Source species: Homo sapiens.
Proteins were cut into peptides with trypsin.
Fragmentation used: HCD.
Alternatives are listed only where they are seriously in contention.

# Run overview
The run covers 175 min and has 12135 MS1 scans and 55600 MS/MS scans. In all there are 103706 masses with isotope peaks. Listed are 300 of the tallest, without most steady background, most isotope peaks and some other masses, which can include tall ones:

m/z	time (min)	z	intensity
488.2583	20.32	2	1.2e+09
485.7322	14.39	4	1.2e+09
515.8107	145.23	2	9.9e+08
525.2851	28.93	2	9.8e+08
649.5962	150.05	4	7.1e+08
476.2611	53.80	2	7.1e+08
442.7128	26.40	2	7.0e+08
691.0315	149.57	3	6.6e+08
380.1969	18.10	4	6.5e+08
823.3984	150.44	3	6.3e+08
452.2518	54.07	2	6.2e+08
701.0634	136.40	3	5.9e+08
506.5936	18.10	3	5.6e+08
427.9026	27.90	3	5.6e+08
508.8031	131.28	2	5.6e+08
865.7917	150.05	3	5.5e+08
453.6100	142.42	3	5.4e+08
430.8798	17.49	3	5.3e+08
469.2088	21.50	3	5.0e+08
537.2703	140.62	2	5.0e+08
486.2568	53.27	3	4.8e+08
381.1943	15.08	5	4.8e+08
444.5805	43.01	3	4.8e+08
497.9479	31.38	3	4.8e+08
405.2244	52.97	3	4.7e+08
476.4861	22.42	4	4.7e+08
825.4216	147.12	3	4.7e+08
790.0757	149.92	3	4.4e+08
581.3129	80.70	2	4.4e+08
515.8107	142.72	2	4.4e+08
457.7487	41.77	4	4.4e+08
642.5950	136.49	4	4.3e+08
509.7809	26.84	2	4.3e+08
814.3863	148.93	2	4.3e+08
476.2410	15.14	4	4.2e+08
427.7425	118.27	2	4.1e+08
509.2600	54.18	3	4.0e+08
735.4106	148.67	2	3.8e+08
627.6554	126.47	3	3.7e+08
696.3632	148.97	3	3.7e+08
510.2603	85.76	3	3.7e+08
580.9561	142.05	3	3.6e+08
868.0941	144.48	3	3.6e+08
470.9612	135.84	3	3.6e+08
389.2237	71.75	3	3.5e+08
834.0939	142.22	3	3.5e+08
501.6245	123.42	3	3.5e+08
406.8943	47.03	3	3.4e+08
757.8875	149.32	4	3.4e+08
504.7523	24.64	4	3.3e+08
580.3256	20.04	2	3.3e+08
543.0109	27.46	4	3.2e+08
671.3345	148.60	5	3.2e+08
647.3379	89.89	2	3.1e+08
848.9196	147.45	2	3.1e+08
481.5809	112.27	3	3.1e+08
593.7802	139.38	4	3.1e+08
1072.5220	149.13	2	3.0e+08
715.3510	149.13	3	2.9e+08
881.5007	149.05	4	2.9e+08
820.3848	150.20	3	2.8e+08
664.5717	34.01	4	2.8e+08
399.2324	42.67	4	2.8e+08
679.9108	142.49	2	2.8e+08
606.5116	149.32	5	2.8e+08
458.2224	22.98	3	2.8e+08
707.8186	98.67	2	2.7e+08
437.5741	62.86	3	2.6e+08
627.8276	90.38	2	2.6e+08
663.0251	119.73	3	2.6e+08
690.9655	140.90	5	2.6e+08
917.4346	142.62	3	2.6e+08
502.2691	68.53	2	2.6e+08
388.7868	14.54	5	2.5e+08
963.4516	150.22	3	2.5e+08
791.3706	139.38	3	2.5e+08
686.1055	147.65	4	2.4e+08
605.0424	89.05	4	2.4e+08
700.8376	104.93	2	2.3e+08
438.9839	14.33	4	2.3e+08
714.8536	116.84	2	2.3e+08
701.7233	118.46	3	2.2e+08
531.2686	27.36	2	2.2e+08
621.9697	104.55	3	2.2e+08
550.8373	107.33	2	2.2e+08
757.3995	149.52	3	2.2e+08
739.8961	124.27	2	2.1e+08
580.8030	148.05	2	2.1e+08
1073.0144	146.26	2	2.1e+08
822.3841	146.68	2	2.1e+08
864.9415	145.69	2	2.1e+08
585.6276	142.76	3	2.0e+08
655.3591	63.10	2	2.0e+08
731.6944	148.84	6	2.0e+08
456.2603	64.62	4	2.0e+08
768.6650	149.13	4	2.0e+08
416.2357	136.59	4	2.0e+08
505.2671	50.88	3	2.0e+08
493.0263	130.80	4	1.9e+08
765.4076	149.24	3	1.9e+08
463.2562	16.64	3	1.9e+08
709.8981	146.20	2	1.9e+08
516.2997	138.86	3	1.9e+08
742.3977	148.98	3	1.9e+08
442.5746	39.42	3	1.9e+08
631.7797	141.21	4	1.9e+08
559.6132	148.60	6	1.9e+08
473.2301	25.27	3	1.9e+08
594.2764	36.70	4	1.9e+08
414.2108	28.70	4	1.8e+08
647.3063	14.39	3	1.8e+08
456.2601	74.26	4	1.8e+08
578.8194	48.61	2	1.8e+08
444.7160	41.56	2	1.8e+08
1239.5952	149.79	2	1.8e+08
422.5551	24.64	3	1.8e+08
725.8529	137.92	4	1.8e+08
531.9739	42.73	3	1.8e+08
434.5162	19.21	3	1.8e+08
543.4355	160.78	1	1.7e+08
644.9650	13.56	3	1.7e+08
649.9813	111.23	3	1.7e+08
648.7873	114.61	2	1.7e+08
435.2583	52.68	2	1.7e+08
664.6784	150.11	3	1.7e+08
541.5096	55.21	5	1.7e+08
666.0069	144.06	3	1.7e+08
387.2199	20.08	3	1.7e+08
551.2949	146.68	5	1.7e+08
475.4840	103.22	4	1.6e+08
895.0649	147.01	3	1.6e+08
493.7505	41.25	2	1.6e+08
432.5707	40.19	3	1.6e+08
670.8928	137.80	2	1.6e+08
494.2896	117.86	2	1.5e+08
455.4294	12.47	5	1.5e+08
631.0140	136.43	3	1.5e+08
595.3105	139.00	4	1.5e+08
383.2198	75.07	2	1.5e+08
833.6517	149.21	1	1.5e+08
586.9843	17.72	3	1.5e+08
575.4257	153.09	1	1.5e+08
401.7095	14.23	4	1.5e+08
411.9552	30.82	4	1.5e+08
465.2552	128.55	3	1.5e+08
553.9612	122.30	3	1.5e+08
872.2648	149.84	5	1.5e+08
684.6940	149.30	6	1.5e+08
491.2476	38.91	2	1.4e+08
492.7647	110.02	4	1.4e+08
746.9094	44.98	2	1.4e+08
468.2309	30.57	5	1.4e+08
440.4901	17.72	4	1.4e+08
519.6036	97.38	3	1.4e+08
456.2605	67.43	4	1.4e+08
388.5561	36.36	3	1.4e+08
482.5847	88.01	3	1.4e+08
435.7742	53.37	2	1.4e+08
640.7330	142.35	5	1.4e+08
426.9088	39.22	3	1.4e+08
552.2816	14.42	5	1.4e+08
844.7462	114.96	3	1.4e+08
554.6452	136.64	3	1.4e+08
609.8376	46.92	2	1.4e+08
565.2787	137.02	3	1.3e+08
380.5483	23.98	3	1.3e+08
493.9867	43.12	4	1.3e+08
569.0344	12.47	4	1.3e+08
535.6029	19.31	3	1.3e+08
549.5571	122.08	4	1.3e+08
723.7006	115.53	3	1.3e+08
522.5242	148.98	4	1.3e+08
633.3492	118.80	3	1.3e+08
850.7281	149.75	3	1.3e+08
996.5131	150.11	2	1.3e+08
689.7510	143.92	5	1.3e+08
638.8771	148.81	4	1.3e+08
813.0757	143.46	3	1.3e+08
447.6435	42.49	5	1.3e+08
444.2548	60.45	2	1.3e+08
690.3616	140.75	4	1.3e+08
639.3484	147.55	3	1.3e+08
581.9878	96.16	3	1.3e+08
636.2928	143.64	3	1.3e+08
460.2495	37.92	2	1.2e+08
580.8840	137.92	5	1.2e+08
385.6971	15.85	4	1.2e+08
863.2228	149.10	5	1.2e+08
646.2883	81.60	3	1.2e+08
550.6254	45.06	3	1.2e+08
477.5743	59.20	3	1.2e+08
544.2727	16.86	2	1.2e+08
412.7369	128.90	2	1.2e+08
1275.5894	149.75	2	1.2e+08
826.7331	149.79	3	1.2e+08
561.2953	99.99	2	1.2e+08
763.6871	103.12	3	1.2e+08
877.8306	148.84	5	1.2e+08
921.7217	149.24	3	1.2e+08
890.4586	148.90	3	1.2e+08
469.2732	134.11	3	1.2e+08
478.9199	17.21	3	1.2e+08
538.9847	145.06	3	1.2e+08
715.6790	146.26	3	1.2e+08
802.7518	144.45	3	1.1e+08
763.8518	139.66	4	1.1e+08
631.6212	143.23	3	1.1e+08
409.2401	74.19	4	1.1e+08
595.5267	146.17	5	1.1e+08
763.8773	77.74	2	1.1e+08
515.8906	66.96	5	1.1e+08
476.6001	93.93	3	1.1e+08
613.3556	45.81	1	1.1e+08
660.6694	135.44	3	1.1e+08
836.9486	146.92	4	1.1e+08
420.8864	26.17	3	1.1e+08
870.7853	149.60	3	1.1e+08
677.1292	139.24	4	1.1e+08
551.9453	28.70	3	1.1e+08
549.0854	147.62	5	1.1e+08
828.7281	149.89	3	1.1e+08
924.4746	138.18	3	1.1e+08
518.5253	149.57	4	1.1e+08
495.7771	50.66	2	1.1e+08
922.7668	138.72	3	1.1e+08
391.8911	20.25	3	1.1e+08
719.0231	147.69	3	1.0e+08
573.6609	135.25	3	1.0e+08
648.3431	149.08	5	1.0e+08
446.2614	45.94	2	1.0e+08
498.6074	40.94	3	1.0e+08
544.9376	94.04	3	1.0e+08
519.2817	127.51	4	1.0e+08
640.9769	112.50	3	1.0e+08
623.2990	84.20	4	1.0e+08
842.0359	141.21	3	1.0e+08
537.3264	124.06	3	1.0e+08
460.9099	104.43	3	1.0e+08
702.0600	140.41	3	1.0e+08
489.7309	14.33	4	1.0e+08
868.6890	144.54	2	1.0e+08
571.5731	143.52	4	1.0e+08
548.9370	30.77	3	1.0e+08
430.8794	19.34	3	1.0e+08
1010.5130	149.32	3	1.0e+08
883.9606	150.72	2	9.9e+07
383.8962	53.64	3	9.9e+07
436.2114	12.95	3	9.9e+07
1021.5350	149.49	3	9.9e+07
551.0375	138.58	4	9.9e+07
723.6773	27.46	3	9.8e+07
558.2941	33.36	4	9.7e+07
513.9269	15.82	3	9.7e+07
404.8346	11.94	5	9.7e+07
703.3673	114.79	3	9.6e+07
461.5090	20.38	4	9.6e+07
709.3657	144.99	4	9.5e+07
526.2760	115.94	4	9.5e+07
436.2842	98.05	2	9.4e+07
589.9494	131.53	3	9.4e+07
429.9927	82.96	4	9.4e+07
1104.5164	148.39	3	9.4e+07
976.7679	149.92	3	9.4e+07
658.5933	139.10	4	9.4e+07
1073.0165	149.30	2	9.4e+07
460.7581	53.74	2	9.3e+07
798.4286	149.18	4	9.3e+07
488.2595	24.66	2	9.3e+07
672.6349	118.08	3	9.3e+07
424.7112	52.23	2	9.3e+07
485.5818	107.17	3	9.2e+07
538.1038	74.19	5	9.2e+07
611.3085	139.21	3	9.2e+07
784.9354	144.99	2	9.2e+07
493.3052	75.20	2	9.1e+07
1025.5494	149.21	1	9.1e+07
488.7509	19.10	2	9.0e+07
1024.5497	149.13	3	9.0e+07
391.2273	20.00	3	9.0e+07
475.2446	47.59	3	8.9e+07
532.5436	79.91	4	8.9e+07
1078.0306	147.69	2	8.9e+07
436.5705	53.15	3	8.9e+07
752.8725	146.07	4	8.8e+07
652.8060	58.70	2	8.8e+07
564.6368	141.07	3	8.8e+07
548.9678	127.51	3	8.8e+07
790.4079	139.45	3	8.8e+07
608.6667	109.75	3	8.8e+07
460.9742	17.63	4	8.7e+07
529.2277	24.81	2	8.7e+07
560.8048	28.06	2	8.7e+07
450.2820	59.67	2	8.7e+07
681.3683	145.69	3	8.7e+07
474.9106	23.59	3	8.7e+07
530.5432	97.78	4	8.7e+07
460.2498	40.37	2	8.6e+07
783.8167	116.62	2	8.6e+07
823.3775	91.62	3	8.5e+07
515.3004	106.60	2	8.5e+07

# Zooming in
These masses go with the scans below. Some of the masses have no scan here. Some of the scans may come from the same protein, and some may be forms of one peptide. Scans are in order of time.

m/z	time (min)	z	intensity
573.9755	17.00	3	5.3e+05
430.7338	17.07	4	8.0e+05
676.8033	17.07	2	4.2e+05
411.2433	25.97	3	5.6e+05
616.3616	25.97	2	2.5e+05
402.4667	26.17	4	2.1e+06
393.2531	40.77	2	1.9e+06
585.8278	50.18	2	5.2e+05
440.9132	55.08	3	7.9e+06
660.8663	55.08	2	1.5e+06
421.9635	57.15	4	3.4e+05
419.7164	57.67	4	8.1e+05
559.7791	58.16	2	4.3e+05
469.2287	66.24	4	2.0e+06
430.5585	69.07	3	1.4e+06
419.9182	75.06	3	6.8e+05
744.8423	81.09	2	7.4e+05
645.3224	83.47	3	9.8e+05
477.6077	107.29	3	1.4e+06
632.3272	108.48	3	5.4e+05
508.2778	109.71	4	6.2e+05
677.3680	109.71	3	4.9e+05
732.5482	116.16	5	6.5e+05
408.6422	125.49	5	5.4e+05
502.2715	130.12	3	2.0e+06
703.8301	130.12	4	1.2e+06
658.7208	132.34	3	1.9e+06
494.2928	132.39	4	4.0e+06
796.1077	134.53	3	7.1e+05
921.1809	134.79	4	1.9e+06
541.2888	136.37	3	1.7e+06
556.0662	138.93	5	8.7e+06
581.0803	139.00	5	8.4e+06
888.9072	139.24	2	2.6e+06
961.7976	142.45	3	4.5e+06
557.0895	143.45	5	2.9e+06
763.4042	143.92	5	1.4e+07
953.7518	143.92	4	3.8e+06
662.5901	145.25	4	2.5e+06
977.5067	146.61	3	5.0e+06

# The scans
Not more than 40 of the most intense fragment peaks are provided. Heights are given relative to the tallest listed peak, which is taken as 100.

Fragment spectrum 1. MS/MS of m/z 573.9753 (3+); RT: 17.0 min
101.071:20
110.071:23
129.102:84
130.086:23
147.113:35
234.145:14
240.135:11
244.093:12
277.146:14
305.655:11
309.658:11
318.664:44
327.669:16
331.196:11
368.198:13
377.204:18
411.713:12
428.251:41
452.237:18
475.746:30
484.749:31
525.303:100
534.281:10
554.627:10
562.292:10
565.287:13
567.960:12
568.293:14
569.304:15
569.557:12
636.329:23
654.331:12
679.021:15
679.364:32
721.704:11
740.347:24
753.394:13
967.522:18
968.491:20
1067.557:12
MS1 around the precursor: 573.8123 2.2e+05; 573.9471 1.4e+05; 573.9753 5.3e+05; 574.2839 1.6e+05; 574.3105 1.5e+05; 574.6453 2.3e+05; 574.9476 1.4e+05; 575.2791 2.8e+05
Ions assigned:
101.071,imm(Q)
110.071,imm(H)
129.102,y_1-H2O
130.086,y_1-NH3
147.113,y_1
234.145,y_2
277.146,b_5^2
318.664,b_6-H2O^2
327.669,b_6^2
331.196,y_3
368.198,b_7-H2O^2
377.204,b_7^2
411.713,b_8-H2O^2
428.251,y_4
452.237,b_4
475.746,b_9-H2O^2
484.749,b_9^2
525.303,y_5
534.281,b_10^2
654.331,b_6
753.394,b_7
967.522,y_9
968.491,b_9
1067.557,b_10
Likeliest peptide: RGTHTTVSQVQPPPSK - very strong

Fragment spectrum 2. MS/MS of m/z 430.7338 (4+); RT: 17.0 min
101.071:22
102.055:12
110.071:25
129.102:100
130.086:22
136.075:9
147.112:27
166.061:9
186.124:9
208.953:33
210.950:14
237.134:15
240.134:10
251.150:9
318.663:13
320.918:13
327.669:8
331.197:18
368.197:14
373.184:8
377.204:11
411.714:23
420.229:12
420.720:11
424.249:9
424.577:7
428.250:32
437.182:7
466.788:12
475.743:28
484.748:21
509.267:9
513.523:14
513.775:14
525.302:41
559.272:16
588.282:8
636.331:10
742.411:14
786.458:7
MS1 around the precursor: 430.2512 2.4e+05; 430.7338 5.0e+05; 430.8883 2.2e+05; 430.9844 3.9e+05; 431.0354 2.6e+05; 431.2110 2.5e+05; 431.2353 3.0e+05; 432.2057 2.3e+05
Same neutral mass as scan 1, at another charge and at about the same time. Shared peaks include scan 1's b_6^2, b_7^2, b_9^2, y_1, y_3, y_4 and y_5.
Ions assigned:
101.071,imm(Q)
110.071,imm(H)
129.102,y_1-H2O
130.086,y_1-NH3
147.112,y_1
318.663,b_6-H2O^2
327.669,b_6^2
331.197,y_3
368.197,b_7-H2O^2
377.204,b_7^2
411.714,b_8-H2O^2
420.720,b_8^2
428.250,y_4
475.743,b_9-H2O^2
484.748,b_9^2
525.302,y_5
Likeliest peptide: RGTHTTVSQVQPPPSK - very strong

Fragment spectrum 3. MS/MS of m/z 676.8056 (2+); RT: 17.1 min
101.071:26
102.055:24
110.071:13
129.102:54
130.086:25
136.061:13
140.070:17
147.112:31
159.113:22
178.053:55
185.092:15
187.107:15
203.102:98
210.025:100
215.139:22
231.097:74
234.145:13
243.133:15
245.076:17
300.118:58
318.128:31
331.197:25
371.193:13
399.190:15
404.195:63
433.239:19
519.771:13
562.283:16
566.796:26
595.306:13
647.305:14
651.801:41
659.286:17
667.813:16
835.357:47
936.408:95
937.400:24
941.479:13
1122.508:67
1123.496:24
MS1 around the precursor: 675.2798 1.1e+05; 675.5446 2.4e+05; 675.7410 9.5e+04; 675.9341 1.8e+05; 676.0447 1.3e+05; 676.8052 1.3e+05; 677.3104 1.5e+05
Ions assigned:
102.055,imm(E)
129.102,y_1-H2O
130.086,y_1-NH3
147.112,y_1
159.113,SV-CO internal
187.107,SV internal
203.102,a_2
231.097,b_2
300.118,b_3-H2O
318.128,b_3
399.190,b_4-H2O
404.195,y_3
835.357,y_7
936.408,y_8
1122.508,y_10
Likeliest peptide: TESVTSENTPC[Carbamidomethyl]K - very strong

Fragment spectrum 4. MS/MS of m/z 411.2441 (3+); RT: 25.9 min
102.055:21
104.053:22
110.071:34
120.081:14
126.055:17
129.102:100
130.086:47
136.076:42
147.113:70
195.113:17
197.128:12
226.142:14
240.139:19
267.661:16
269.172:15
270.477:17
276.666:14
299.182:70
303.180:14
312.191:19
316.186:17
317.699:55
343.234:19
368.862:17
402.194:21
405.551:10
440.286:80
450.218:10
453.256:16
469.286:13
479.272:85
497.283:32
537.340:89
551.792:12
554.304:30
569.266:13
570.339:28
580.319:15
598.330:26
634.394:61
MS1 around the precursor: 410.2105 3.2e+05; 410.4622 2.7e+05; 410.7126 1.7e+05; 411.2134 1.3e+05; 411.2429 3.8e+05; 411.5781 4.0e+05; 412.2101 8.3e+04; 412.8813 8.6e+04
Ions assigned:
129.102,y_1-H2O
130.086,y_1-NH3
147.113,y_1
195.113,PP internal
197.128,PV internal
240.139,b_5-H2O^2
269.172,y_5^2
299.182,b_3
317.699,y_6^2
343.234,y_3
440.286,y_4
469.286,a_5
479.272,b_5-H2O
497.283,b_5
537.340,y_5
570.339,a_6
580.319,b_6-H2O
598.330,b_6
634.394,y_6
Likeliest peptide: RAAPTTPPPPVK - very strong

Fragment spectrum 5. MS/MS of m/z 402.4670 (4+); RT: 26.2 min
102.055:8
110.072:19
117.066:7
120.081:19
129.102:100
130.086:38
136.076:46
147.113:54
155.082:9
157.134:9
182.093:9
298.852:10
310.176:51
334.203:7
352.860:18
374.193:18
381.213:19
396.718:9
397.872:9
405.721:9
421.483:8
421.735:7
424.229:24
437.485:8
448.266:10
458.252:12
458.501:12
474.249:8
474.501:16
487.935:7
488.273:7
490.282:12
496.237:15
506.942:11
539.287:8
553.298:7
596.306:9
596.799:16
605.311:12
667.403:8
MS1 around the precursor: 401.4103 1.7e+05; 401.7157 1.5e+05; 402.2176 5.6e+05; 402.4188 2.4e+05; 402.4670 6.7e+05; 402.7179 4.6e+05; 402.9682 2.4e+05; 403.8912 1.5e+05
Ions assigned:
102.055,imm(E)
129.102,y_1-H2O
130.086,y_1-NH3
136.076,imm(Y)
147.113,y_1
182.093,b_2-H2O
310.176,y_2
381.213,y_3
405.721,b_7-NH3^2
490.282,b_9-H2O^2
496.237,y_4
553.298,b_5-NH3
605.311,b_11-NH3^2
Likeliest peptide: QALKEKELGNDAYK - strong

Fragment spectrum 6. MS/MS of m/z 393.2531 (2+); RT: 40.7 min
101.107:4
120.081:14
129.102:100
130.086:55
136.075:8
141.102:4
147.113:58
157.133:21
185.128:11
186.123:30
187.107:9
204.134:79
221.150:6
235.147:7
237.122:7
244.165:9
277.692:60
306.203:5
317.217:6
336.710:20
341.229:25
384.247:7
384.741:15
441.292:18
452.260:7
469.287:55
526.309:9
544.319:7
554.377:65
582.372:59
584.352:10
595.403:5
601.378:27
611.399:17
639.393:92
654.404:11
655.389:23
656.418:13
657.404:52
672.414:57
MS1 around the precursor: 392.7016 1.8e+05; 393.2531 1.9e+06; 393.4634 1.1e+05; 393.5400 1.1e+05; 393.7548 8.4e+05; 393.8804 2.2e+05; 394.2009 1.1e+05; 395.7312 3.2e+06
Ions assigned:
101.107,imm(K)
129.102,y_1-H2O
130.086,y_1-NH3
147.113,y_1
157.133,a_2
185.128,b_2
186.123,y_2-H2O
187.107,y_2-NH3
204.134,y_2
235.147,b_5^2
317.217,y_3
336.710,y_7^2
341.229,RAL internal
384.247,precursor-H2O^2
384.741,precursor-NH3^2
441.292,a_5
452.260,b_5-NH3
469.287,b_5
554.377,a_6
582.372,b_6
584.352,y_6-NH3
601.378,y_6
611.399,a_7
639.393,b_7
655.389,y_7-NH3
672.414,y_7
Likeliest peptide: LAGRALGK - very strong

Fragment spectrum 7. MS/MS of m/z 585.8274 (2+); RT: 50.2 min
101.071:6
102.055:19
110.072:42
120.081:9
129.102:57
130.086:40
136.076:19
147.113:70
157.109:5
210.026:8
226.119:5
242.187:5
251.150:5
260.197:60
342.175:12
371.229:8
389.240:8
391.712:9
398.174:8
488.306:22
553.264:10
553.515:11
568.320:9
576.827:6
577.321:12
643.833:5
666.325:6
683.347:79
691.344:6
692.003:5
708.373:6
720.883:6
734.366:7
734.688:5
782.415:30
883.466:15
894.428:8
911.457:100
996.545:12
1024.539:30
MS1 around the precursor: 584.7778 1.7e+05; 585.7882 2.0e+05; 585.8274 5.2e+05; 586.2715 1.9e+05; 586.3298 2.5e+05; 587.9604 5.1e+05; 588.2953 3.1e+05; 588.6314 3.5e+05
Ions assigned:
101.071,imm(Q)
102.055,imm(E)
129.102,y_1-H2O
130.086,y_1-NH3
147.113,y_1
242.187,y_2-H2O
260.197,y_2
342.175,b_6^2
371.229,y_3-H2O
389.240,y_3
391.712,b_7^2
488.306,y_4
568.320,b_5
576.827,precursor-H2O^2
666.325,b_6-NH3
683.347,b_6
782.415,b_7
883.466,a_8
894.428,b_8-NH3
911.457,b_8
996.545,a_9
1024.539,b_9
Likeliest peptide: RQSPVDVELK - very strong

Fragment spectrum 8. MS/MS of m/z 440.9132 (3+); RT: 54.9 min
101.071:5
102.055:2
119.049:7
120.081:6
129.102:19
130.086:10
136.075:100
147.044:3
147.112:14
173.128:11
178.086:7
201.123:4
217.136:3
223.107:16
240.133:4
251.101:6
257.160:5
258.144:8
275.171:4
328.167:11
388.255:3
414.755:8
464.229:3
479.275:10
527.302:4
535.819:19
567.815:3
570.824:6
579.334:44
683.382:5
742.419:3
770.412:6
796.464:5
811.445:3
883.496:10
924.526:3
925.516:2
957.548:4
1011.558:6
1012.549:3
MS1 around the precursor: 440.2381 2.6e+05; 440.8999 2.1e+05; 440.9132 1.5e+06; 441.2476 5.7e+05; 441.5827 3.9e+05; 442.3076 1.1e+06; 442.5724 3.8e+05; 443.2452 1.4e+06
Ions assigned:
101.071,imm(Q)
102.055,imm(E)
129.102,y_1-H2O
130.086,y_1-NH3
136.075,imm(Y)
147.112,y_1
173.128,SL-CO internal
201.123,SL internal
223.107,a_2
251.101,b_2
257.160,y_2-H2O
258.144,y_2-NH3
275.171,y_2
388.255,y_3
414.755,y_7^2
479.275,y_8^2
527.302,y_9-NH3^2
535.819,y_9^2
570.824,y_10-NH3^2
579.334,y_10^2
957.548,y_8
Likeliest peptide: YSLEQRGVLQK - very strong

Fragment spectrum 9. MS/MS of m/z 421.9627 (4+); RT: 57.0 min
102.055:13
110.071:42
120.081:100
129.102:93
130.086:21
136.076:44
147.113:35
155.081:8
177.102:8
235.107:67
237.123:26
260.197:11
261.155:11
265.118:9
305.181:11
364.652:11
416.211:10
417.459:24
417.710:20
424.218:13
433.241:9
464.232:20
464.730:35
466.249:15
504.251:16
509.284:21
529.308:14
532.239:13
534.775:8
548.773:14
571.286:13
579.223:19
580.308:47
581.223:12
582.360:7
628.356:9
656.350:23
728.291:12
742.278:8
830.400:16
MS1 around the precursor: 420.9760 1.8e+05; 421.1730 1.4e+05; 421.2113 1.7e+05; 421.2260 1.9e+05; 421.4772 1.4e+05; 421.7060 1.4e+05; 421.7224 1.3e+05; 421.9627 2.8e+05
Ions assigned:
102.055,a_1
110.071,imm(H)
120.081,imm(F)
129.102,y_1-H2O
130.086,y_1-NH3
136.076,imm(Y)
147.113,y_1
261.155,y_2
417.459,precursor-H2O^4
417.710,precursor-NH3^4
424.218,y_3
504.251,y_8^2
532.239,b_4-H2O
548.773,b_9-H2O^2
571.286,y_4
Likeliest peptide: EEKYKDAIHFYNK - strong

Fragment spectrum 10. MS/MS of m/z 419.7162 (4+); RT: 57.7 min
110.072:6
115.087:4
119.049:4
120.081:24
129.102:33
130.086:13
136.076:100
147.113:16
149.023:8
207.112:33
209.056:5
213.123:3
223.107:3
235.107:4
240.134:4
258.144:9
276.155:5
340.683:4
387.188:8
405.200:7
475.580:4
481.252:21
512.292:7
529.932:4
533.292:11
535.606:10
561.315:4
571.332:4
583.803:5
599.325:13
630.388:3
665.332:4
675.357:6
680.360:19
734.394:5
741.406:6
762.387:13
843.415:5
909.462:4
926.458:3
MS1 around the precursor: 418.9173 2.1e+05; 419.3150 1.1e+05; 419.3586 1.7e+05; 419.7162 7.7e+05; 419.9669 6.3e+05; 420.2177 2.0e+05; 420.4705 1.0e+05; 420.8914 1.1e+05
Ions assigned:
120.081,imm(F)
129.102,y_1-H2O
130.086,y_1-NH3
136.076,imm(Y)
147.113,y_1
207.112,a_2
235.107,b_2
258.144,y_2-H2O
276.155,y_2
340.683,y_5^2
387.188,y_3-H2O
405.200,y_3
481.252,y_12^3
533.292,y_4
535.606,y_13^3
680.360,y_5
Likeliest peptide: AYARIGNSYFKEEK - very strong

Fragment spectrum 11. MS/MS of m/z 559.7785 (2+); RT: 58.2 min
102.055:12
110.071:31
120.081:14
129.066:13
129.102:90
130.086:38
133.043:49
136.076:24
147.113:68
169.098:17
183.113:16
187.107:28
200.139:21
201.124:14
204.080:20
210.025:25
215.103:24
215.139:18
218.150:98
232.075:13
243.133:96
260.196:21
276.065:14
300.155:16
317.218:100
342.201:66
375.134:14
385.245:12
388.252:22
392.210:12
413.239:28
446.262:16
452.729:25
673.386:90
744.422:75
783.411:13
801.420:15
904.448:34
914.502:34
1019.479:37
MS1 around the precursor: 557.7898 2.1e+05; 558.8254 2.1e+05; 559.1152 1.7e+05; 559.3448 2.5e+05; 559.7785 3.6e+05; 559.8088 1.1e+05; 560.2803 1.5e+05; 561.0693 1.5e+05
Ions assigned:
129.102,y_1-H2O
130.086,y_1-NH3
133.043,imm(C(cam))
147.113,y_1
187.107,a_2
215.103,b_2
260.196,y_2
375.134,b_3
388.252,y_4
452.729,y_9^2
673.386,y_7
744.422,y_8
904.448,y_9
1019.479,y_10
Likeliest peptide: VDC[Carbamidomethyl]AN[Deamidated]GIGALK - strong

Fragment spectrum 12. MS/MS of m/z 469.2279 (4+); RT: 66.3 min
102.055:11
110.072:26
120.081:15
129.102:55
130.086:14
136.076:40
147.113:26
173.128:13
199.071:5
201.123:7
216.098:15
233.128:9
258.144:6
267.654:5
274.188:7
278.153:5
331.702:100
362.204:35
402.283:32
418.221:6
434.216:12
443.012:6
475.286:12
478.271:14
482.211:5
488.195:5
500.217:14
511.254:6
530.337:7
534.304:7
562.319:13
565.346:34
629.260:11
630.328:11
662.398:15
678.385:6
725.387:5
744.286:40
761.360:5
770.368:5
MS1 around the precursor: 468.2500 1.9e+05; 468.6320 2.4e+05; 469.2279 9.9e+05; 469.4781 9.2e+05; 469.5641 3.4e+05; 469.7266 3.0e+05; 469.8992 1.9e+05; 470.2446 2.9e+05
Ions assigned:
102.055,imm(E)
110.072,imm(H)
129.102,y_1-H2O
130.086,y_1-NH3
136.076,imm(Y)
147.113,y_1
216.098,a_2
258.144,y_2-NH3
362.204,y_3
475.286,y_4
562.319,y_5
725.387,y_6
Likeliest peptide: NEC[Carbamidomethyl]SLHIHASYSISQK - strong

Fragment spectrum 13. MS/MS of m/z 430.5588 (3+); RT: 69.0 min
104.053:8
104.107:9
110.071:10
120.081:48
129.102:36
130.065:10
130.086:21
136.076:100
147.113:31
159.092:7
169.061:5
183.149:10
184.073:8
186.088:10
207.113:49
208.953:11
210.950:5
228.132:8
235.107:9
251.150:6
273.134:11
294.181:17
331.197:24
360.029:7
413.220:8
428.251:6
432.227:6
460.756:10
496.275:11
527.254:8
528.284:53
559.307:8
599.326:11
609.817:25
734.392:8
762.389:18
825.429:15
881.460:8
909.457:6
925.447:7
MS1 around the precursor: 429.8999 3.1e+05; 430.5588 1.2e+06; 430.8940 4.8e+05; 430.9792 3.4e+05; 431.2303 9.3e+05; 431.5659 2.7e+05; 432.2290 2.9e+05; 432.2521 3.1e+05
Relative to scan 10, the neutral mass is about 386.18 Da lighter. Shared peaks include that scan's b_2 and y_1. Moved by the same mass: scan 10's y_5 to 294.181 (y_2 here).
Ions assigned:
120.081,imm(F)
129.102,y_1-H2O
130.086,y_1-NH3
136.076,imm(Y)
147.113,y_1
207.113,a_2
235.107,b_2
294.181,y_2
527.254,y_4-NH3
528.284,y_9^2
609.817,y_10^2
Likeliest peptide: AYARIGNSYFK - strong

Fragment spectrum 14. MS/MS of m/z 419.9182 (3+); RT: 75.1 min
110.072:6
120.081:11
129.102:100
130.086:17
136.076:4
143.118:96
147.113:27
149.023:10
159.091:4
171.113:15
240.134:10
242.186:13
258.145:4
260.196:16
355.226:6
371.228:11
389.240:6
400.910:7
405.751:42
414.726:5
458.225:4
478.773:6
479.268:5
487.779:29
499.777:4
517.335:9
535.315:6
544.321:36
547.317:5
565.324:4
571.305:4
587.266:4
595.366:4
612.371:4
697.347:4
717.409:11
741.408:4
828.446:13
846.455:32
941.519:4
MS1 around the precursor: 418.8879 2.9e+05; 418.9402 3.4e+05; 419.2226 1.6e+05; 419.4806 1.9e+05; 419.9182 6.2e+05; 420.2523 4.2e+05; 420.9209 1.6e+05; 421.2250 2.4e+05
Ions assigned:
129.102,y_1-H2O
130.086,y_1-NH3
143.118,a_2
147.113,y_1
171.113,b_2
240.134,KE-H2O internal
242.186,y_2-H2O
258.145,KE internal
260.196,y_2
371.228,y_3-H2O
389.240,y_3
400.910,y_10^3
414.726,y_7-H2O^2
458.225,KEAE internal
478.773,y_8-H2O^2
479.268,y_8-NH3^2
487.779,y_8^2
499.777,b_9^2
517.335,y_4
535.315,y_9-H2O^2
544.321,y_9^2
547.317,b_10-H2O^2
612.371,b_6
717.409,y_6
741.408,b_7
828.446,y_7-H2O
846.455,y_7
Likeliest peptide: GLLKEAEKELK - very strong

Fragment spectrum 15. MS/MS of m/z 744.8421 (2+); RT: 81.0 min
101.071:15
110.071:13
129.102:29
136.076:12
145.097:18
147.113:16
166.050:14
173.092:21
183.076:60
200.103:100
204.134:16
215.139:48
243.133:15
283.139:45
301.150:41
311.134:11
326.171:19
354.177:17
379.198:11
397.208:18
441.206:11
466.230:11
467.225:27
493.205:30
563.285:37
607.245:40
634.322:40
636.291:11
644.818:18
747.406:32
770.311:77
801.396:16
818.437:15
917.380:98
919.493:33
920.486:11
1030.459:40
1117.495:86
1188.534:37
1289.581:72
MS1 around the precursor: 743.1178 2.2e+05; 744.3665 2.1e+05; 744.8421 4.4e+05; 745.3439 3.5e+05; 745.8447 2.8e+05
Ions assigned:
101.071,imm(Q)
129.102,y_1-H2O
136.076,imm(Y)
145.097,TA-CO internal
147.113,y_1
173.092,TA internal
183.076,b_2-NH3
200.103,b_2
204.134,y_2
283.139,b_3-H2O
301.150,b_3
354.177,b_4-H2O
441.206,b_5-H2O
493.205,y_4
607.245,y_5
636.291,y_11-H2O^2
770.311,y_6
917.380,y_7
1030.459,y_8
1117.495,y_9
1188.534,y_10
1289.581,y_11
Likeliest peptide: AQTASLFYNC[Carbamidomethyl]EGK - very strong

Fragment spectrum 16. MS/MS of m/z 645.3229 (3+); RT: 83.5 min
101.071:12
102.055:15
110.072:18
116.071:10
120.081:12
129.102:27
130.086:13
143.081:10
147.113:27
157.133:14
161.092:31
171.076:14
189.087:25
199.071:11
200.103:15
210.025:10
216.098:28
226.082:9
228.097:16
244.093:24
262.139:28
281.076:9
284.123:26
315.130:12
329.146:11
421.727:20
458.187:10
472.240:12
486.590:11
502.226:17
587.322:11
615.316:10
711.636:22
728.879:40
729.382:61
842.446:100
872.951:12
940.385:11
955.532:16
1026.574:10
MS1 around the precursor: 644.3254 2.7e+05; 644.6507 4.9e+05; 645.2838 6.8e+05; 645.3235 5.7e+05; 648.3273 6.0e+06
Ions assigned:
102.055,imm(E)
120.081,imm(F)
129.102,y_1-H2O
130.086,y_1-NH3
147.113,y_1
161.092,a_2
171.076,b_2-H2O
189.087,b_2
228.097,b_3-H2O
284.123,PAD internal
329.146,b_4-H2O
421.727,y_9^2
458.187,b_5-H2O
502.226,PADFA internal
587.322,y_12^2
615.316,PADFAL internal
728.879,y_15^2
729.382,y_15^2+i
842.446,y_9
955.532,y_10
1026.574,y_11
Likeliest peptide: TSGTEPADFALPSSRGGPGK selected as M+2 - strong

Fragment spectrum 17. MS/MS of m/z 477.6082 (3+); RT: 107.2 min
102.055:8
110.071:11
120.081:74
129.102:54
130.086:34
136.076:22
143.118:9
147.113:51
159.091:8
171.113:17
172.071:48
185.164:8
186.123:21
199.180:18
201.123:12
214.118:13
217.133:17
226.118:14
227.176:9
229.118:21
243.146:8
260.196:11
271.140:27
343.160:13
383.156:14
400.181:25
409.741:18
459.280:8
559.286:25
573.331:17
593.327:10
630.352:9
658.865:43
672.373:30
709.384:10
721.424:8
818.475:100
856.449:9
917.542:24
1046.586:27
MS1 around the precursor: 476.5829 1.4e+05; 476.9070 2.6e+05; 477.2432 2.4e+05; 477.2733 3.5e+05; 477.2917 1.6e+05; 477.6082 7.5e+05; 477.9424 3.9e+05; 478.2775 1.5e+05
Ions assigned:
102.055,imm(E)
120.081,imm(F)
129.102,y_1-H2O
130.086,y_1-NH3
143.118,a_2
147.113,y_1
171.113,b_2
172.071,GN internal
186.123,NV-CO internal
201.123,VE-CO internal
214.118,NV internal
229.118,VE internal
260.196,y_2
271.140,GNV internal
343.160,NVE internal
400.181,GNVE internal
409.741,y_7^2
459.280,y_8^2
559.286,PKDAF internal
573.331,y_10^2
593.327,y_5
630.352,y_11^2
658.865,y_12^2
672.373,PKDAFI internal
709.384,b_7
721.424,y_6
818.475,y_7
917.542,y_8
1046.586,y_9
Likeliest peptide: IGNVEVPKDAFIK selected as M+1 - very strong

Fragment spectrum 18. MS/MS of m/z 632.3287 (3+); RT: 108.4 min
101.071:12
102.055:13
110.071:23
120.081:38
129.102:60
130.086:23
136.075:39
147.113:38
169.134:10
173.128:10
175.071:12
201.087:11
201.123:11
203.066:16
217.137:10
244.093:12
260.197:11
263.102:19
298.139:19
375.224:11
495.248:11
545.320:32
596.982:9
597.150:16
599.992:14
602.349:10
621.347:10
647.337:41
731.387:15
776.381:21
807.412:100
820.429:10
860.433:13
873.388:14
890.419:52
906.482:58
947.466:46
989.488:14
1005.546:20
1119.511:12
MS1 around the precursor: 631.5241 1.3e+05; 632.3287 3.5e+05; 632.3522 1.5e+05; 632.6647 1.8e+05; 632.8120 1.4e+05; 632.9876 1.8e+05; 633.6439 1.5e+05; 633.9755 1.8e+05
Ions assigned:
101.071,imm(Q)
102.055,imm(E)
120.081,imm(F)
129.102,y_1-H2O
130.086,y_1-NH3
147.113,y_1
244.093,NE internal
263.102,FD internal
495.248,y_9^2
545.320,b_4
647.337,y_6
776.381,y_7
807.412,b_6
873.388,y_8-NH3
890.419,y_8
906.482,b_7
989.488,y_9
1005.546,b_8
Likeliest peptide: RQFIFDVVNEGGEKEK - strong

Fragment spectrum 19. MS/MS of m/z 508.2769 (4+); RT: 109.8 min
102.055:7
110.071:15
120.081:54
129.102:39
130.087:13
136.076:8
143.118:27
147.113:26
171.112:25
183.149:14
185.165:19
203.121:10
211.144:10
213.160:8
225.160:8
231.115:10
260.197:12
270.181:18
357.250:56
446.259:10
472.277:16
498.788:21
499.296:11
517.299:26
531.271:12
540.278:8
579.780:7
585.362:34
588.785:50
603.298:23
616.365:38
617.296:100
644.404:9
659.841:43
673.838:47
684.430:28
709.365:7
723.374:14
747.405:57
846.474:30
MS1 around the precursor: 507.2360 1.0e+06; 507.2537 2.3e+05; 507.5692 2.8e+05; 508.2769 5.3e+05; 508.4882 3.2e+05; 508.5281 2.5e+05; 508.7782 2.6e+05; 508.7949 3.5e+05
Ions assigned:
102.055,imm(E)
129.102,y_1-H2O
130.087,y_1-NH3
136.076,imm(Y)
143.118,GI-CO internal
147.113,y_1
171.112,GI internal
183.149,PL-CO internal
185.165,IV-CO internal
211.144,PL internal
213.160,IV internal
260.197,y_2
270.181,GIV internal
357.250,y_3
472.277,y_4
531.271,b_8^2
579.780,b_9-H2O^2
585.362,y_5
588.785,b_9^2
617.296,b_10^2
673.838,b_11^2
684.430,y_6
723.374,b_12^2
Likeliest peptide: VYRREVEEN[Deamidated]GIVLDPLK - very strong

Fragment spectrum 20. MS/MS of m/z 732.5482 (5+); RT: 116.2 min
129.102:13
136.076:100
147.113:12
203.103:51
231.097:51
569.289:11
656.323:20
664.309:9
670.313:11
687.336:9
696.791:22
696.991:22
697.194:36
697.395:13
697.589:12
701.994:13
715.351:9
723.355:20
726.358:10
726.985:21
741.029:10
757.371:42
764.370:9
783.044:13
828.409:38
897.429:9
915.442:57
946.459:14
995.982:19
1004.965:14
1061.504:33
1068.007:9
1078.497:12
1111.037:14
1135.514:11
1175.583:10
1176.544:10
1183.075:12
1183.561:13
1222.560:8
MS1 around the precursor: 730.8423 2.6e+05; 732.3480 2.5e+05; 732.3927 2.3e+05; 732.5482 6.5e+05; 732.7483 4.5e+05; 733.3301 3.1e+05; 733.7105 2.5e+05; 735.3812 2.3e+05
Ions assigned:
129.102,y_1-H2O
136.076,imm(Y)
147.113,y_1
203.103,a_2
231.097,b_2
569.289,y_5
656.323,y_6
670.313,b_19^3
741.029,b_21^3
757.371,y_7
828.409,y_8
897.429,y_9-H2O
915.442,y_9
1004.965,b_19^2
1061.504,b_20^2
1078.497,y_10
1111.037,b_21^2
1135.514,y_11
1183.075,b_23^2
1222.560,y_12
Likeliest peptide: TESGYGSESSLRRHGSMVSLVSGASGYSATSTSSFK selected as M+1 - strong

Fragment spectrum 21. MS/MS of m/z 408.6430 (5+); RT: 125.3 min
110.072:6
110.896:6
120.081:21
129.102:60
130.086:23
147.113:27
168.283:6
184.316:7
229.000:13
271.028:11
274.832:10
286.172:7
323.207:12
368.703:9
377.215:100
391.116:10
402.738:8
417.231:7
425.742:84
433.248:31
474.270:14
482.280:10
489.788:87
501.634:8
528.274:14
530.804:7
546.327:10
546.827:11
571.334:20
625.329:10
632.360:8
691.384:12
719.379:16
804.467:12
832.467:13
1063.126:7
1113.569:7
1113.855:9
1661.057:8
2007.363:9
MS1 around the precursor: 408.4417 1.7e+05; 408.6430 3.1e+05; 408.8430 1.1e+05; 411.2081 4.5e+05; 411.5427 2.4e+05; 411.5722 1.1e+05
Ions assigned:
120.081,imm(F)
129.102,y_1-H2O
130.086,y_1-NH3
147.113,y_1
323.207,KPP internal
368.703,b_8-NH3^2
377.215,b_8^2
417.231,b_9-NH3^2
425.742,b_9^2
433.248,y_8^2
474.270,b_10^2
489.788,y_9^2
528.274,b_6
530.804,b_11^2
546.327,y_10^2
546.827,y_10^2+i
832.467,b_9-H2O
Likeliest peptide: KGGDGIKPPPIIGRFGTSLK selected as M+1 - strong

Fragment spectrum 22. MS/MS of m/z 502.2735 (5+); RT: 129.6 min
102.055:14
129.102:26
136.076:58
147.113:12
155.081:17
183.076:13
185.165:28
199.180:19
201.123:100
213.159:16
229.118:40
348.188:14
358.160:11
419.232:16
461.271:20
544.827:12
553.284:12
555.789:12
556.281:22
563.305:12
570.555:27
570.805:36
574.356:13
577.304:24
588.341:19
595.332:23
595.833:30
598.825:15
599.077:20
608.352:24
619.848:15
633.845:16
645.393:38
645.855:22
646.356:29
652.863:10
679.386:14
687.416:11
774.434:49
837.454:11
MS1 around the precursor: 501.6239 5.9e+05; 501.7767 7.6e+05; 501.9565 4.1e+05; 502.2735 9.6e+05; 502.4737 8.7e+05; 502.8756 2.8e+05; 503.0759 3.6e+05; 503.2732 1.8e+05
Ions assigned:
129.102,y_1-H2O
136.076,imm(Y)
147.113,y_1
419.232,y_8^2
555.789,y_10-H2O^2
556.281,y_10-NH3^2
577.304,b_11^2
608.352,y_5
633.845,b_12^2
679.386,y_6
837.454,y_8
Likeliest peptide: YSALHAKPN[Deamidated]GLILQYGTAGFRTK - moderate

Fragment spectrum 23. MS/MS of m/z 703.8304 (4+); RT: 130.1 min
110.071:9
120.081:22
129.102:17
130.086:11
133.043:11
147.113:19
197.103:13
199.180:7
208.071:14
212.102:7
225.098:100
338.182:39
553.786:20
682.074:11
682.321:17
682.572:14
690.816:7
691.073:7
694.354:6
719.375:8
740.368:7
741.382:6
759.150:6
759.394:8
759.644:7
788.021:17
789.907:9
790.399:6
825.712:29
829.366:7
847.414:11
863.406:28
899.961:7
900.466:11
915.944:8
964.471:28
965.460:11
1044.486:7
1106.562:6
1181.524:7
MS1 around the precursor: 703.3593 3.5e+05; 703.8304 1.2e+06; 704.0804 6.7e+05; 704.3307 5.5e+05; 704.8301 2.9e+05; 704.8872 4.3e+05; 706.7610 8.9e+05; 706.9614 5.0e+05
Ions assigned:
110.071,imm(H)
129.102,y_1-H2O
130.086,y_1-NH3
133.043,imm(C(cam))
147.113,y_1
197.103,a_2
225.098,b_2
338.182,b_3
682.074,y_23^4
682.321,y_23^4+i
682.572,y_23^4+2i
719.375,y_6
740.368,y_13^2
788.021,y_20^3
789.907,y_14^2
825.712,y_21^3
847.414,y_15^2
863.406,y_22^3
915.944,y_16^2
964.471,y_17^2
1044.486,y_18^2
1181.524,y_20^2
Likeliest peptide: SHLLNC[Carbamidomethyl]C[Carbamidomethyl]PHDVLSGTRMDLGEC[Carbamidomethyl]LK - very strong

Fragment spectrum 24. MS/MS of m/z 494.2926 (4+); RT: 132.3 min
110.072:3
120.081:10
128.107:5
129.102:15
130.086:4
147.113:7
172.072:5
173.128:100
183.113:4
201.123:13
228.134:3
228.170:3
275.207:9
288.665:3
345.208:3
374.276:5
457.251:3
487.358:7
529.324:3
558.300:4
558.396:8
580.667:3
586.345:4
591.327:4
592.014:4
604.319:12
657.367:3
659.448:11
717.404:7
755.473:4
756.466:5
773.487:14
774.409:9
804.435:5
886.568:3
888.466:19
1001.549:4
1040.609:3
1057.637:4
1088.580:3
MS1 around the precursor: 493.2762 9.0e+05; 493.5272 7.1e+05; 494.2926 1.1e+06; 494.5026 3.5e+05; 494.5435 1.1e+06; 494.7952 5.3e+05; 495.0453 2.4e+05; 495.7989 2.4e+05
Ions assigned:
120.081,imm(F)
129.102,y_1-H2O
130.086,y_1-NH3
147.113,y_1
172.072,GN internal
173.128,a_2
183.113,b_2-H2O
201.123,b_2
228.134,IN internal
228.170,VK internal
275.207,y_2
374.276,y_3
457.251,NSRV internal
487.358,y_4
529.324,y_10^2
558.300,b_5
558.396,y_5
592.014,y_16^3
657.367,b_6
659.448,y_6
755.473,y_7-H2O
756.466,y_7-NH3
773.487,y_7
804.435,b_7
886.568,y_8
1040.609,y_10-NH3
1057.637,y_10
1088.580,b_10
Likeliest peptide: SINSRVFIGNLNTALVKK - strong or SINSRVFIGNLNTAIVKK - very weak
I/L variants: identical fragment masses.

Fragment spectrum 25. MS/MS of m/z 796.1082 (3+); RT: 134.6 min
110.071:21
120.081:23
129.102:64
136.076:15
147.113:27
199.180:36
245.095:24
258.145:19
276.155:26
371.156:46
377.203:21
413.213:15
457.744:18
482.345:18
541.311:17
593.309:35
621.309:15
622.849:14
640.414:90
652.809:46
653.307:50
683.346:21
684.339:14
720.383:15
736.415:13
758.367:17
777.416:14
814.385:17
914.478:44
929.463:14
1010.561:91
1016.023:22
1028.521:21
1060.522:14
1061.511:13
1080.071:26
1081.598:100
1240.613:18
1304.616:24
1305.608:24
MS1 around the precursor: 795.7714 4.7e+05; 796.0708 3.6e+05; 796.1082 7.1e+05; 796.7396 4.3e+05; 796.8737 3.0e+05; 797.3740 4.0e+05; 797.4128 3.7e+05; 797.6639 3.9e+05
Ions assigned:
129.102,y_1-H2O
136.076,imm(Y)
147.113,y_1
199.180,a_2
258.145,y_2-H2O
276.155,y_2
457.744,y_8^2
622.849,b_10^2
720.383,y_18^3
736.415,b_12^2
914.478,y_8
1016.023,y_17^2
1028.521,y_9
1080.071,y_18^2
Likeliest peptide: ILKEQERLAYINPDLALEEK selected as M+1 - strong

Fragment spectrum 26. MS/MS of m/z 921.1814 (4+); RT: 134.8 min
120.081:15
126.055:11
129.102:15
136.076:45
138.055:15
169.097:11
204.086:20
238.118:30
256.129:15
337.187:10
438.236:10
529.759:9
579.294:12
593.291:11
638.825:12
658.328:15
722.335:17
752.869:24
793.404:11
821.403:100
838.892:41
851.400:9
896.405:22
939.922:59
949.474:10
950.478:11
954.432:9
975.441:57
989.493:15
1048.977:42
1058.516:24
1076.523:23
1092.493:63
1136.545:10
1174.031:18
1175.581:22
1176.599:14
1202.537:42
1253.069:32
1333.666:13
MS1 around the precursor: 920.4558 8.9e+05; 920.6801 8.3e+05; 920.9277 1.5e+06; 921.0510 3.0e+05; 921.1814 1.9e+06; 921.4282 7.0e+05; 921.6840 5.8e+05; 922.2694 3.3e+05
Ions assigned:
120.081,imm(F)
129.102,y_1-H2O
136.076,imm(Y)
169.097,PA internal
238.118,PAS-H2O internal
256.129,PAS internal
529.759,b_10-H2O^2
579.294,b_11-H2O^2
593.291,b_5
638.825,b_12^2
658.328,b_13-H2O^2
722.335,b_6
752.869,y_13^2
793.404,a_7
821.403,b_7
838.892,y_15^2
896.405,y_16^2
939.922,y_17^2
975.441,y_18^2
989.493,b_9
1048.977,y_19^2
1058.516,b_10-H2O
1076.523,b_10
1092.493,y_20^2
1174.031,y_21^2
1175.581,b_11
1202.537,y_22^2
1253.069,y_23^2
1333.666,b_13
Likeliest peptide: KYSDVEVPASVTGYSFASDGDSGTC[Carbamidomethyl]SPLRHSFQK selected as M+2 - strong

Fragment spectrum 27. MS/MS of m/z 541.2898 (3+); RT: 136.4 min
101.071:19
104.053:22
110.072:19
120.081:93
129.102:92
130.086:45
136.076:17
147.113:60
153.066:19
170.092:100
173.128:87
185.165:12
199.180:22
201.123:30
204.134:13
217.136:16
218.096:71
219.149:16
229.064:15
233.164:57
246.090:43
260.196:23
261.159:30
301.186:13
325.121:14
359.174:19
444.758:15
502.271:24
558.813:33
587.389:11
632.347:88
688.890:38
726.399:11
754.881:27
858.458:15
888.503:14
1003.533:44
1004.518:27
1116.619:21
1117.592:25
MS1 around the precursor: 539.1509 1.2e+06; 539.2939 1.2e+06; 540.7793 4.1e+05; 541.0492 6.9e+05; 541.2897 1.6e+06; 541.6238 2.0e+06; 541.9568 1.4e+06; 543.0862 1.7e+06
Ions assigned:
101.071,imm(Q)
104.053,imm(M)
120.081,imm(F)
129.102,y_1-H2O
130.086,y_1-NH3
147.113,y_1
218.096,a_2
229.064,b_2-NH3
233.164,IF-CO internal
246.090,b_2
260.196,y_2
261.159,IF internal
359.174,b_3
444.758,y_7^2
502.271,y_8^2
558.813,y_9^2
632.347,y_10^2
688.890,y_11^2
888.503,y_7
1003.533,y_8
1116.619,y_9
Likeliest peptide: NMIFIDQNRVMLK - very strong

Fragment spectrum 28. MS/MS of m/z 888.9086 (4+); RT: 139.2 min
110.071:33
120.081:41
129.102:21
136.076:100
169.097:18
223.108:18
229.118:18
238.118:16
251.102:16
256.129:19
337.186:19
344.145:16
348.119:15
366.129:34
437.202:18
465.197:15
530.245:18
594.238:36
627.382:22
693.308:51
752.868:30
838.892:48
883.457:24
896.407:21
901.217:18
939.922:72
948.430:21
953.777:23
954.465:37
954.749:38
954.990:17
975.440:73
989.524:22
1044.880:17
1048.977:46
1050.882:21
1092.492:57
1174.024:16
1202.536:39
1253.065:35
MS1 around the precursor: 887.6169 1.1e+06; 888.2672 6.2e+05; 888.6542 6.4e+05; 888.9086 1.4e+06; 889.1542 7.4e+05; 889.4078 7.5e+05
Ions assigned:
110.071,imm(H)
120.081,imm(F)
129.102,y_1-H2O
136.076,imm(Y)
169.097,PA internal
223.108,a_2
229.118,VE internal
238.118,PAS-H2O internal
251.102,b_2
256.129,PAS internal
344.145,DVE internal
348.119,b_3-H2O
366.129,b_3
437.202,a_4
465.197,b_4
594.238,b_5
693.308,b_6
752.868,y_13^2
838.892,y_15^2
896.407,y_16^2
939.922,y_17^2
948.430,b_9
953.777,y_27^3
975.440,y_18^2
1048.977,y_19^2
1092.492,y_20^2
1174.024,y_21^2
1202.536,y_22^2
1253.065,y_23^2
Likeliest peptide: YSDVEVPASVTGYSFASDGDSGTC[Carbamidomethyl]SPLRHSFQK selected as M+1 - very strong

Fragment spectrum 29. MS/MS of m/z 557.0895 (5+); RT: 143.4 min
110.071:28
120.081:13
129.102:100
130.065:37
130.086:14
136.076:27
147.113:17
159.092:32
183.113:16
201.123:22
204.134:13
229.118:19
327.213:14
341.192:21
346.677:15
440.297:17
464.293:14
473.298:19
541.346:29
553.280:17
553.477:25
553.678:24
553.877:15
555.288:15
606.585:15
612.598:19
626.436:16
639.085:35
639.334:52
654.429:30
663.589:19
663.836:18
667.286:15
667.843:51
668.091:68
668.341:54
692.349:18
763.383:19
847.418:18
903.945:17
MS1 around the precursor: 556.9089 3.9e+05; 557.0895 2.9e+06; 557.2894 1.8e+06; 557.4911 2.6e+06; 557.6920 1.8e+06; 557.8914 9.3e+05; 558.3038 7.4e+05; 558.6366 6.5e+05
Ions assigned:
110.071,imm(H)
120.081,imm(F)
129.102,y_1-H2O
130.086,y_1-NH3
147.113,y_1
201.123,a_2
204.134,y_2
229.118,b_2
341.192,y_3
346.677,y_6^2
555.288,y_5
692.349,y_6
763.383,y_7
847.418,b_7
903.945,b_15^2
Likeliest peptide: LDMSRFPVENIRNFSIVAHVDHGK - strong

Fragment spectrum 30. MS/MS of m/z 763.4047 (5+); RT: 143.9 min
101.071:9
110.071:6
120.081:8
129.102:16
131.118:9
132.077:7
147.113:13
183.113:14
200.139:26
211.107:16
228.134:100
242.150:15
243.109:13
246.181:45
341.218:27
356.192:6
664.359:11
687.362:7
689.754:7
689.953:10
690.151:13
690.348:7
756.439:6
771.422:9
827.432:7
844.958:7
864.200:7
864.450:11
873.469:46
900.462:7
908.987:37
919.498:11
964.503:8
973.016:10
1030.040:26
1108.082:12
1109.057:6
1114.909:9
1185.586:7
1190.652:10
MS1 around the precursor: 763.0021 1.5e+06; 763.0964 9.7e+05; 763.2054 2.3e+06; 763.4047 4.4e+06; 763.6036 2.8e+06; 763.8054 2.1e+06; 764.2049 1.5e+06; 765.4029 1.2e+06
Ions assigned:
101.071,imm(Q)
110.071,imm(H)
120.081,imm(F)
129.102,y_1-H2O
147.113,y_1
200.139,a_2
211.107,b_2-NH3
228.134,b_2
242.150,LQ internal
243.109,NQ internal
246.181,y_2
341.218,b_3
356.192,NLQ internal
664.359,y_12^2
756.439,y_7
771.422,y_14^2
827.432,b_16^2
844.958,y_15^2
873.469,y_16^2
908.987,y_17^2
919.498,y_8
964.503,y_18-NH3^2
973.016,y_18^2
1030.040,y_19^2
1108.082,y_21^2
1114.909,y_32^3
1190.652,y_11
Likeliest peptide: INLQGDIVDRGSTNLGVNQAGFTLHSAIYAARPDVK selected as M+2 - strong

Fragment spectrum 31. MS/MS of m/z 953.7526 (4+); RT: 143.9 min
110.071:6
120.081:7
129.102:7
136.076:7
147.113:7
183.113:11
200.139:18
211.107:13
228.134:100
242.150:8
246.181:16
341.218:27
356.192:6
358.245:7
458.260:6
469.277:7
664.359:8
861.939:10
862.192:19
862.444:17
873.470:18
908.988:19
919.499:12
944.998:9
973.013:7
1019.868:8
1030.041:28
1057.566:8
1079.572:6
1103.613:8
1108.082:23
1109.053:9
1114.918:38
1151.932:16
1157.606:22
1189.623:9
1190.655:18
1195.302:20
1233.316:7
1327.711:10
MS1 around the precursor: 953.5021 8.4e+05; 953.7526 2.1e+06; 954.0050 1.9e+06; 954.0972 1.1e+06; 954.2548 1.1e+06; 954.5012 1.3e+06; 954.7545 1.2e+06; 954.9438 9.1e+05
Ions assigned:
110.071,imm(H)
120.081,imm(F)
129.102,y_1-H2O
136.076,imm(Y)
147.113,y_1
200.139,a_2
211.107,b_2-NH3
228.134,b_2
242.150,LQ internal
246.181,y_2
341.218,b_3
356.192,NLQ internal
458.260,y_4
469.277,b_4
664.359,y_12^2
873.470,y_16^2
908.988,y_17^2
919.499,y_8
973.013,y_18^2
1019.868,y_29^3
1030.041,y_19^2
1057.566,y_30^3
1079.572,y_20^2
1103.613,y_10
1108.082,y_21^2
1114.918,y_32^3
1157.606,y_33^3
1190.655,y_11
1195.302,y_34^3
1233.316,y_35^3
1327.711,y_12
Likeliest peptide: INLQGDIVDRGSTNLGVNQAGFTLHSAIYAARPDVK selected as M+1 - strong

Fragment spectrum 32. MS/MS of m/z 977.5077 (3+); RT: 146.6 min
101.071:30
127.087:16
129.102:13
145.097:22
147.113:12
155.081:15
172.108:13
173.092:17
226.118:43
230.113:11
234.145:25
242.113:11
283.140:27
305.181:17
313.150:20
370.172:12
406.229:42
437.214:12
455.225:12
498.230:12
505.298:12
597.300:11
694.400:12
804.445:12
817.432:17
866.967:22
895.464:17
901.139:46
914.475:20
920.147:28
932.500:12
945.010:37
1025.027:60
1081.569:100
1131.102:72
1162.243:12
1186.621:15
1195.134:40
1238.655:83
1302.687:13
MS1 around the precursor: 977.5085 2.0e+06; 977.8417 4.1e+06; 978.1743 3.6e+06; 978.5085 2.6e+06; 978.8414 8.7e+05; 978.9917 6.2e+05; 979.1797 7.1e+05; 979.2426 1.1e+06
Ions assigned:
101.071,imm(Q)
129.102,y_1-H2O
145.097,a_2
147.113,y_1
155.081,b_2-H2O
173.092,b_2
226.118,PQ internal
230.113,b_3
234.145,y_2
283.140,GPQ internal
305.181,y_3
313.150,PQS internal
370.172,GPQS internal
406.229,y_4
437.214,b_5-H2O
455.225,b_5
505.298,y_5
694.400,y_13^2
804.445,y_8
817.432,y_15^2
866.967,y_16^2
901.139,y_25^3
920.147,y_26^3
932.500,y_9
945.010,y_18^2
1025.027,y_19^2
1081.569,y_20^2
1131.102,y_21^2
1186.621,y_22-NH3^2
1195.134,y_22^2
1238.655,y_23^2
1302.687,y_24^2
Likeliest peptide: TAGPQSQVLC[Carbamidomethyl]GVVMDRSLVQGELVTASK - very strong

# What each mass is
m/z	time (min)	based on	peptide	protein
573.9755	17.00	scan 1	RGTHTTVSQVQPPPSK	NCKIPSD
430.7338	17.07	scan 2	RGTHTTVSQVQPPPSK	NCKIPSD
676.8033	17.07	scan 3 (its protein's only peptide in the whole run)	TESVTSENTPC[Carbamidomethyl]K	ETNPPL (rests on one peptide)
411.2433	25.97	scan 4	RAAPTTPPPPVK	NCKIPSD
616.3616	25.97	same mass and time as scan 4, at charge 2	RAAPTTPPPPVK	NCKIPSD
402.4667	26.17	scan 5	QALKEKELGNDAYK	STIP1
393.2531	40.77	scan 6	LAGRALGK	SLC17A7
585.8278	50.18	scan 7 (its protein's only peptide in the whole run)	RQSPVDVELK	CA11 (rests on one peptide)
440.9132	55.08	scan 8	YSLEQRGVLQK	NCKIPSD
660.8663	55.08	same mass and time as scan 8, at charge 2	YSLEQRGVLQK	NCKIPSD
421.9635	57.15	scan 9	EEKYKDAIHFYNK	STIP1
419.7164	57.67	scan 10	AYARIGNSYFKEEK	STIP1
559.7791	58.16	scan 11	VDC[Carbamidomethyl]AN[Deamidated]GIGALK	PGM3
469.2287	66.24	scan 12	NEC[Carbamidomethyl]SLHIHASYSISQK	SORT1
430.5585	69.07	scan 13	AYARIGNSYFK	STIP1
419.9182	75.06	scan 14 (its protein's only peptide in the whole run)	GLLKEAEKELK	DTX3 (rests on one peptide)
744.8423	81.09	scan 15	AQTASLFYNC[Carbamidomethyl]EGK	GUF1
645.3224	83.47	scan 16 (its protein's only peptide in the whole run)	TSGTEPADFALPSSRGGPGK selected as M+2	TP53BP1 (rests on one peptide)
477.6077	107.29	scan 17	IGNVEVPKDAFIK selected as M+1	GUF1
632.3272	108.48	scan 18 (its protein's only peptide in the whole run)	RQFIFDVVNEGGEKEK	RYR2 (rests on one peptide)
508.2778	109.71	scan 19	VYRREVEEN[Deamidated]GIVLDPLK	CERT1
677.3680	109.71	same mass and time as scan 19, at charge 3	VYRREVEEN[Deamidated]GIVLDPLK	CERT1
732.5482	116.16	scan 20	TESGYGSESSLRRHGSMVSLVSGASGYSATSTSSFK selected as M+1	CERT1
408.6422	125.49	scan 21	KGGDGIKPPPIIGRFGTSLK selected as M+1	OLA1
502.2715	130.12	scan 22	YSALHAKPN[Deamidated]GLILQYGTAGFRTK (uncertain)	PGM3, if the peptide is right
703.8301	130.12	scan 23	SHLLNC[Carbamidomethyl]C[Carbamidomethyl]PHDVLSGTRMDLGEC[Carbamidomethyl]LK	LUC7L2
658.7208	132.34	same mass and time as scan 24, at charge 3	SINSRVFIGNLNTALVKK	RALY (or a close relative)
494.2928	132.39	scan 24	SINSRVFIGNLNTALVKK	RALY (or a close relative)
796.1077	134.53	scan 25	ILKEQERLAYINPDLALEEK selected as M+1	STIP1
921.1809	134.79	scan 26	KYSDVEVPASVTGYSFASDGDSGTC[Carbamidomethyl]SPLRHSFQK selected as M+2	ADD1
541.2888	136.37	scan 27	NMIFIDQNRVMLK	GUF1
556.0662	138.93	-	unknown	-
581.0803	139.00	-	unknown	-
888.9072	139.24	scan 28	YSDVEVPASVTGYSFASDGDSGTC[Carbamidomethyl]SPLRHSFQK selected as M+1	ADD1
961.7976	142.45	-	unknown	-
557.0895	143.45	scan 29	LDMSRFPVENIRNFSIVAHVDHGK	GUF1
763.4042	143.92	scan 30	INLQGDIVDRGSTNLGVNQAGFTLHSAIYAARPDVK selected as M+2	ADD1
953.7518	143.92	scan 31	INLQGDIVDRGSTNLGVNQAGFTLHSAIYAARPDVK selected as M+1	ADD1
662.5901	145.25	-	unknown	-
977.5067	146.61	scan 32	TAGPQSQVLC[Carbamidomethyl]GVVMDRSLVQGELVTASK	ADD1

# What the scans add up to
- Scans 1, 2, 4 and 8: 3 peptides of NCK-interacting protein with SH3 domain (NCKIPSD, Q9NZQ3). These scans cover residues 85-95, 176-187 and 249-264 of its 722 residues.
- Scans 5, 9, 10, 13 and 25: 5 peptides of Stress-induced-phosphoprotein 1 (STIP1, P31948). These scans cover residues 224-237, 302-325 and 345-364 of its 543 residues.
- Scans 15, 17, 27 and 29: 4 peptides of Translation factor GUF1, mitochondrial (GUF1, Q8N442). These scans cover residues 58-81, 120-132, 501-513 and 649-661 of its 669 residues.
- Scans 19 and 20: 2 peptides of Ceramide transfer protein (CERT1, Q9Y5P4). These scans cover residues 117-152 and 429-445 of its 624 residues.
- Scans 26, 28, 30, 31 and 32: 4 peptides of Alpha-adducin (ADD1, P35611). These scans cover residues 200-235, 406-439 and 516-543 of its 737 residues.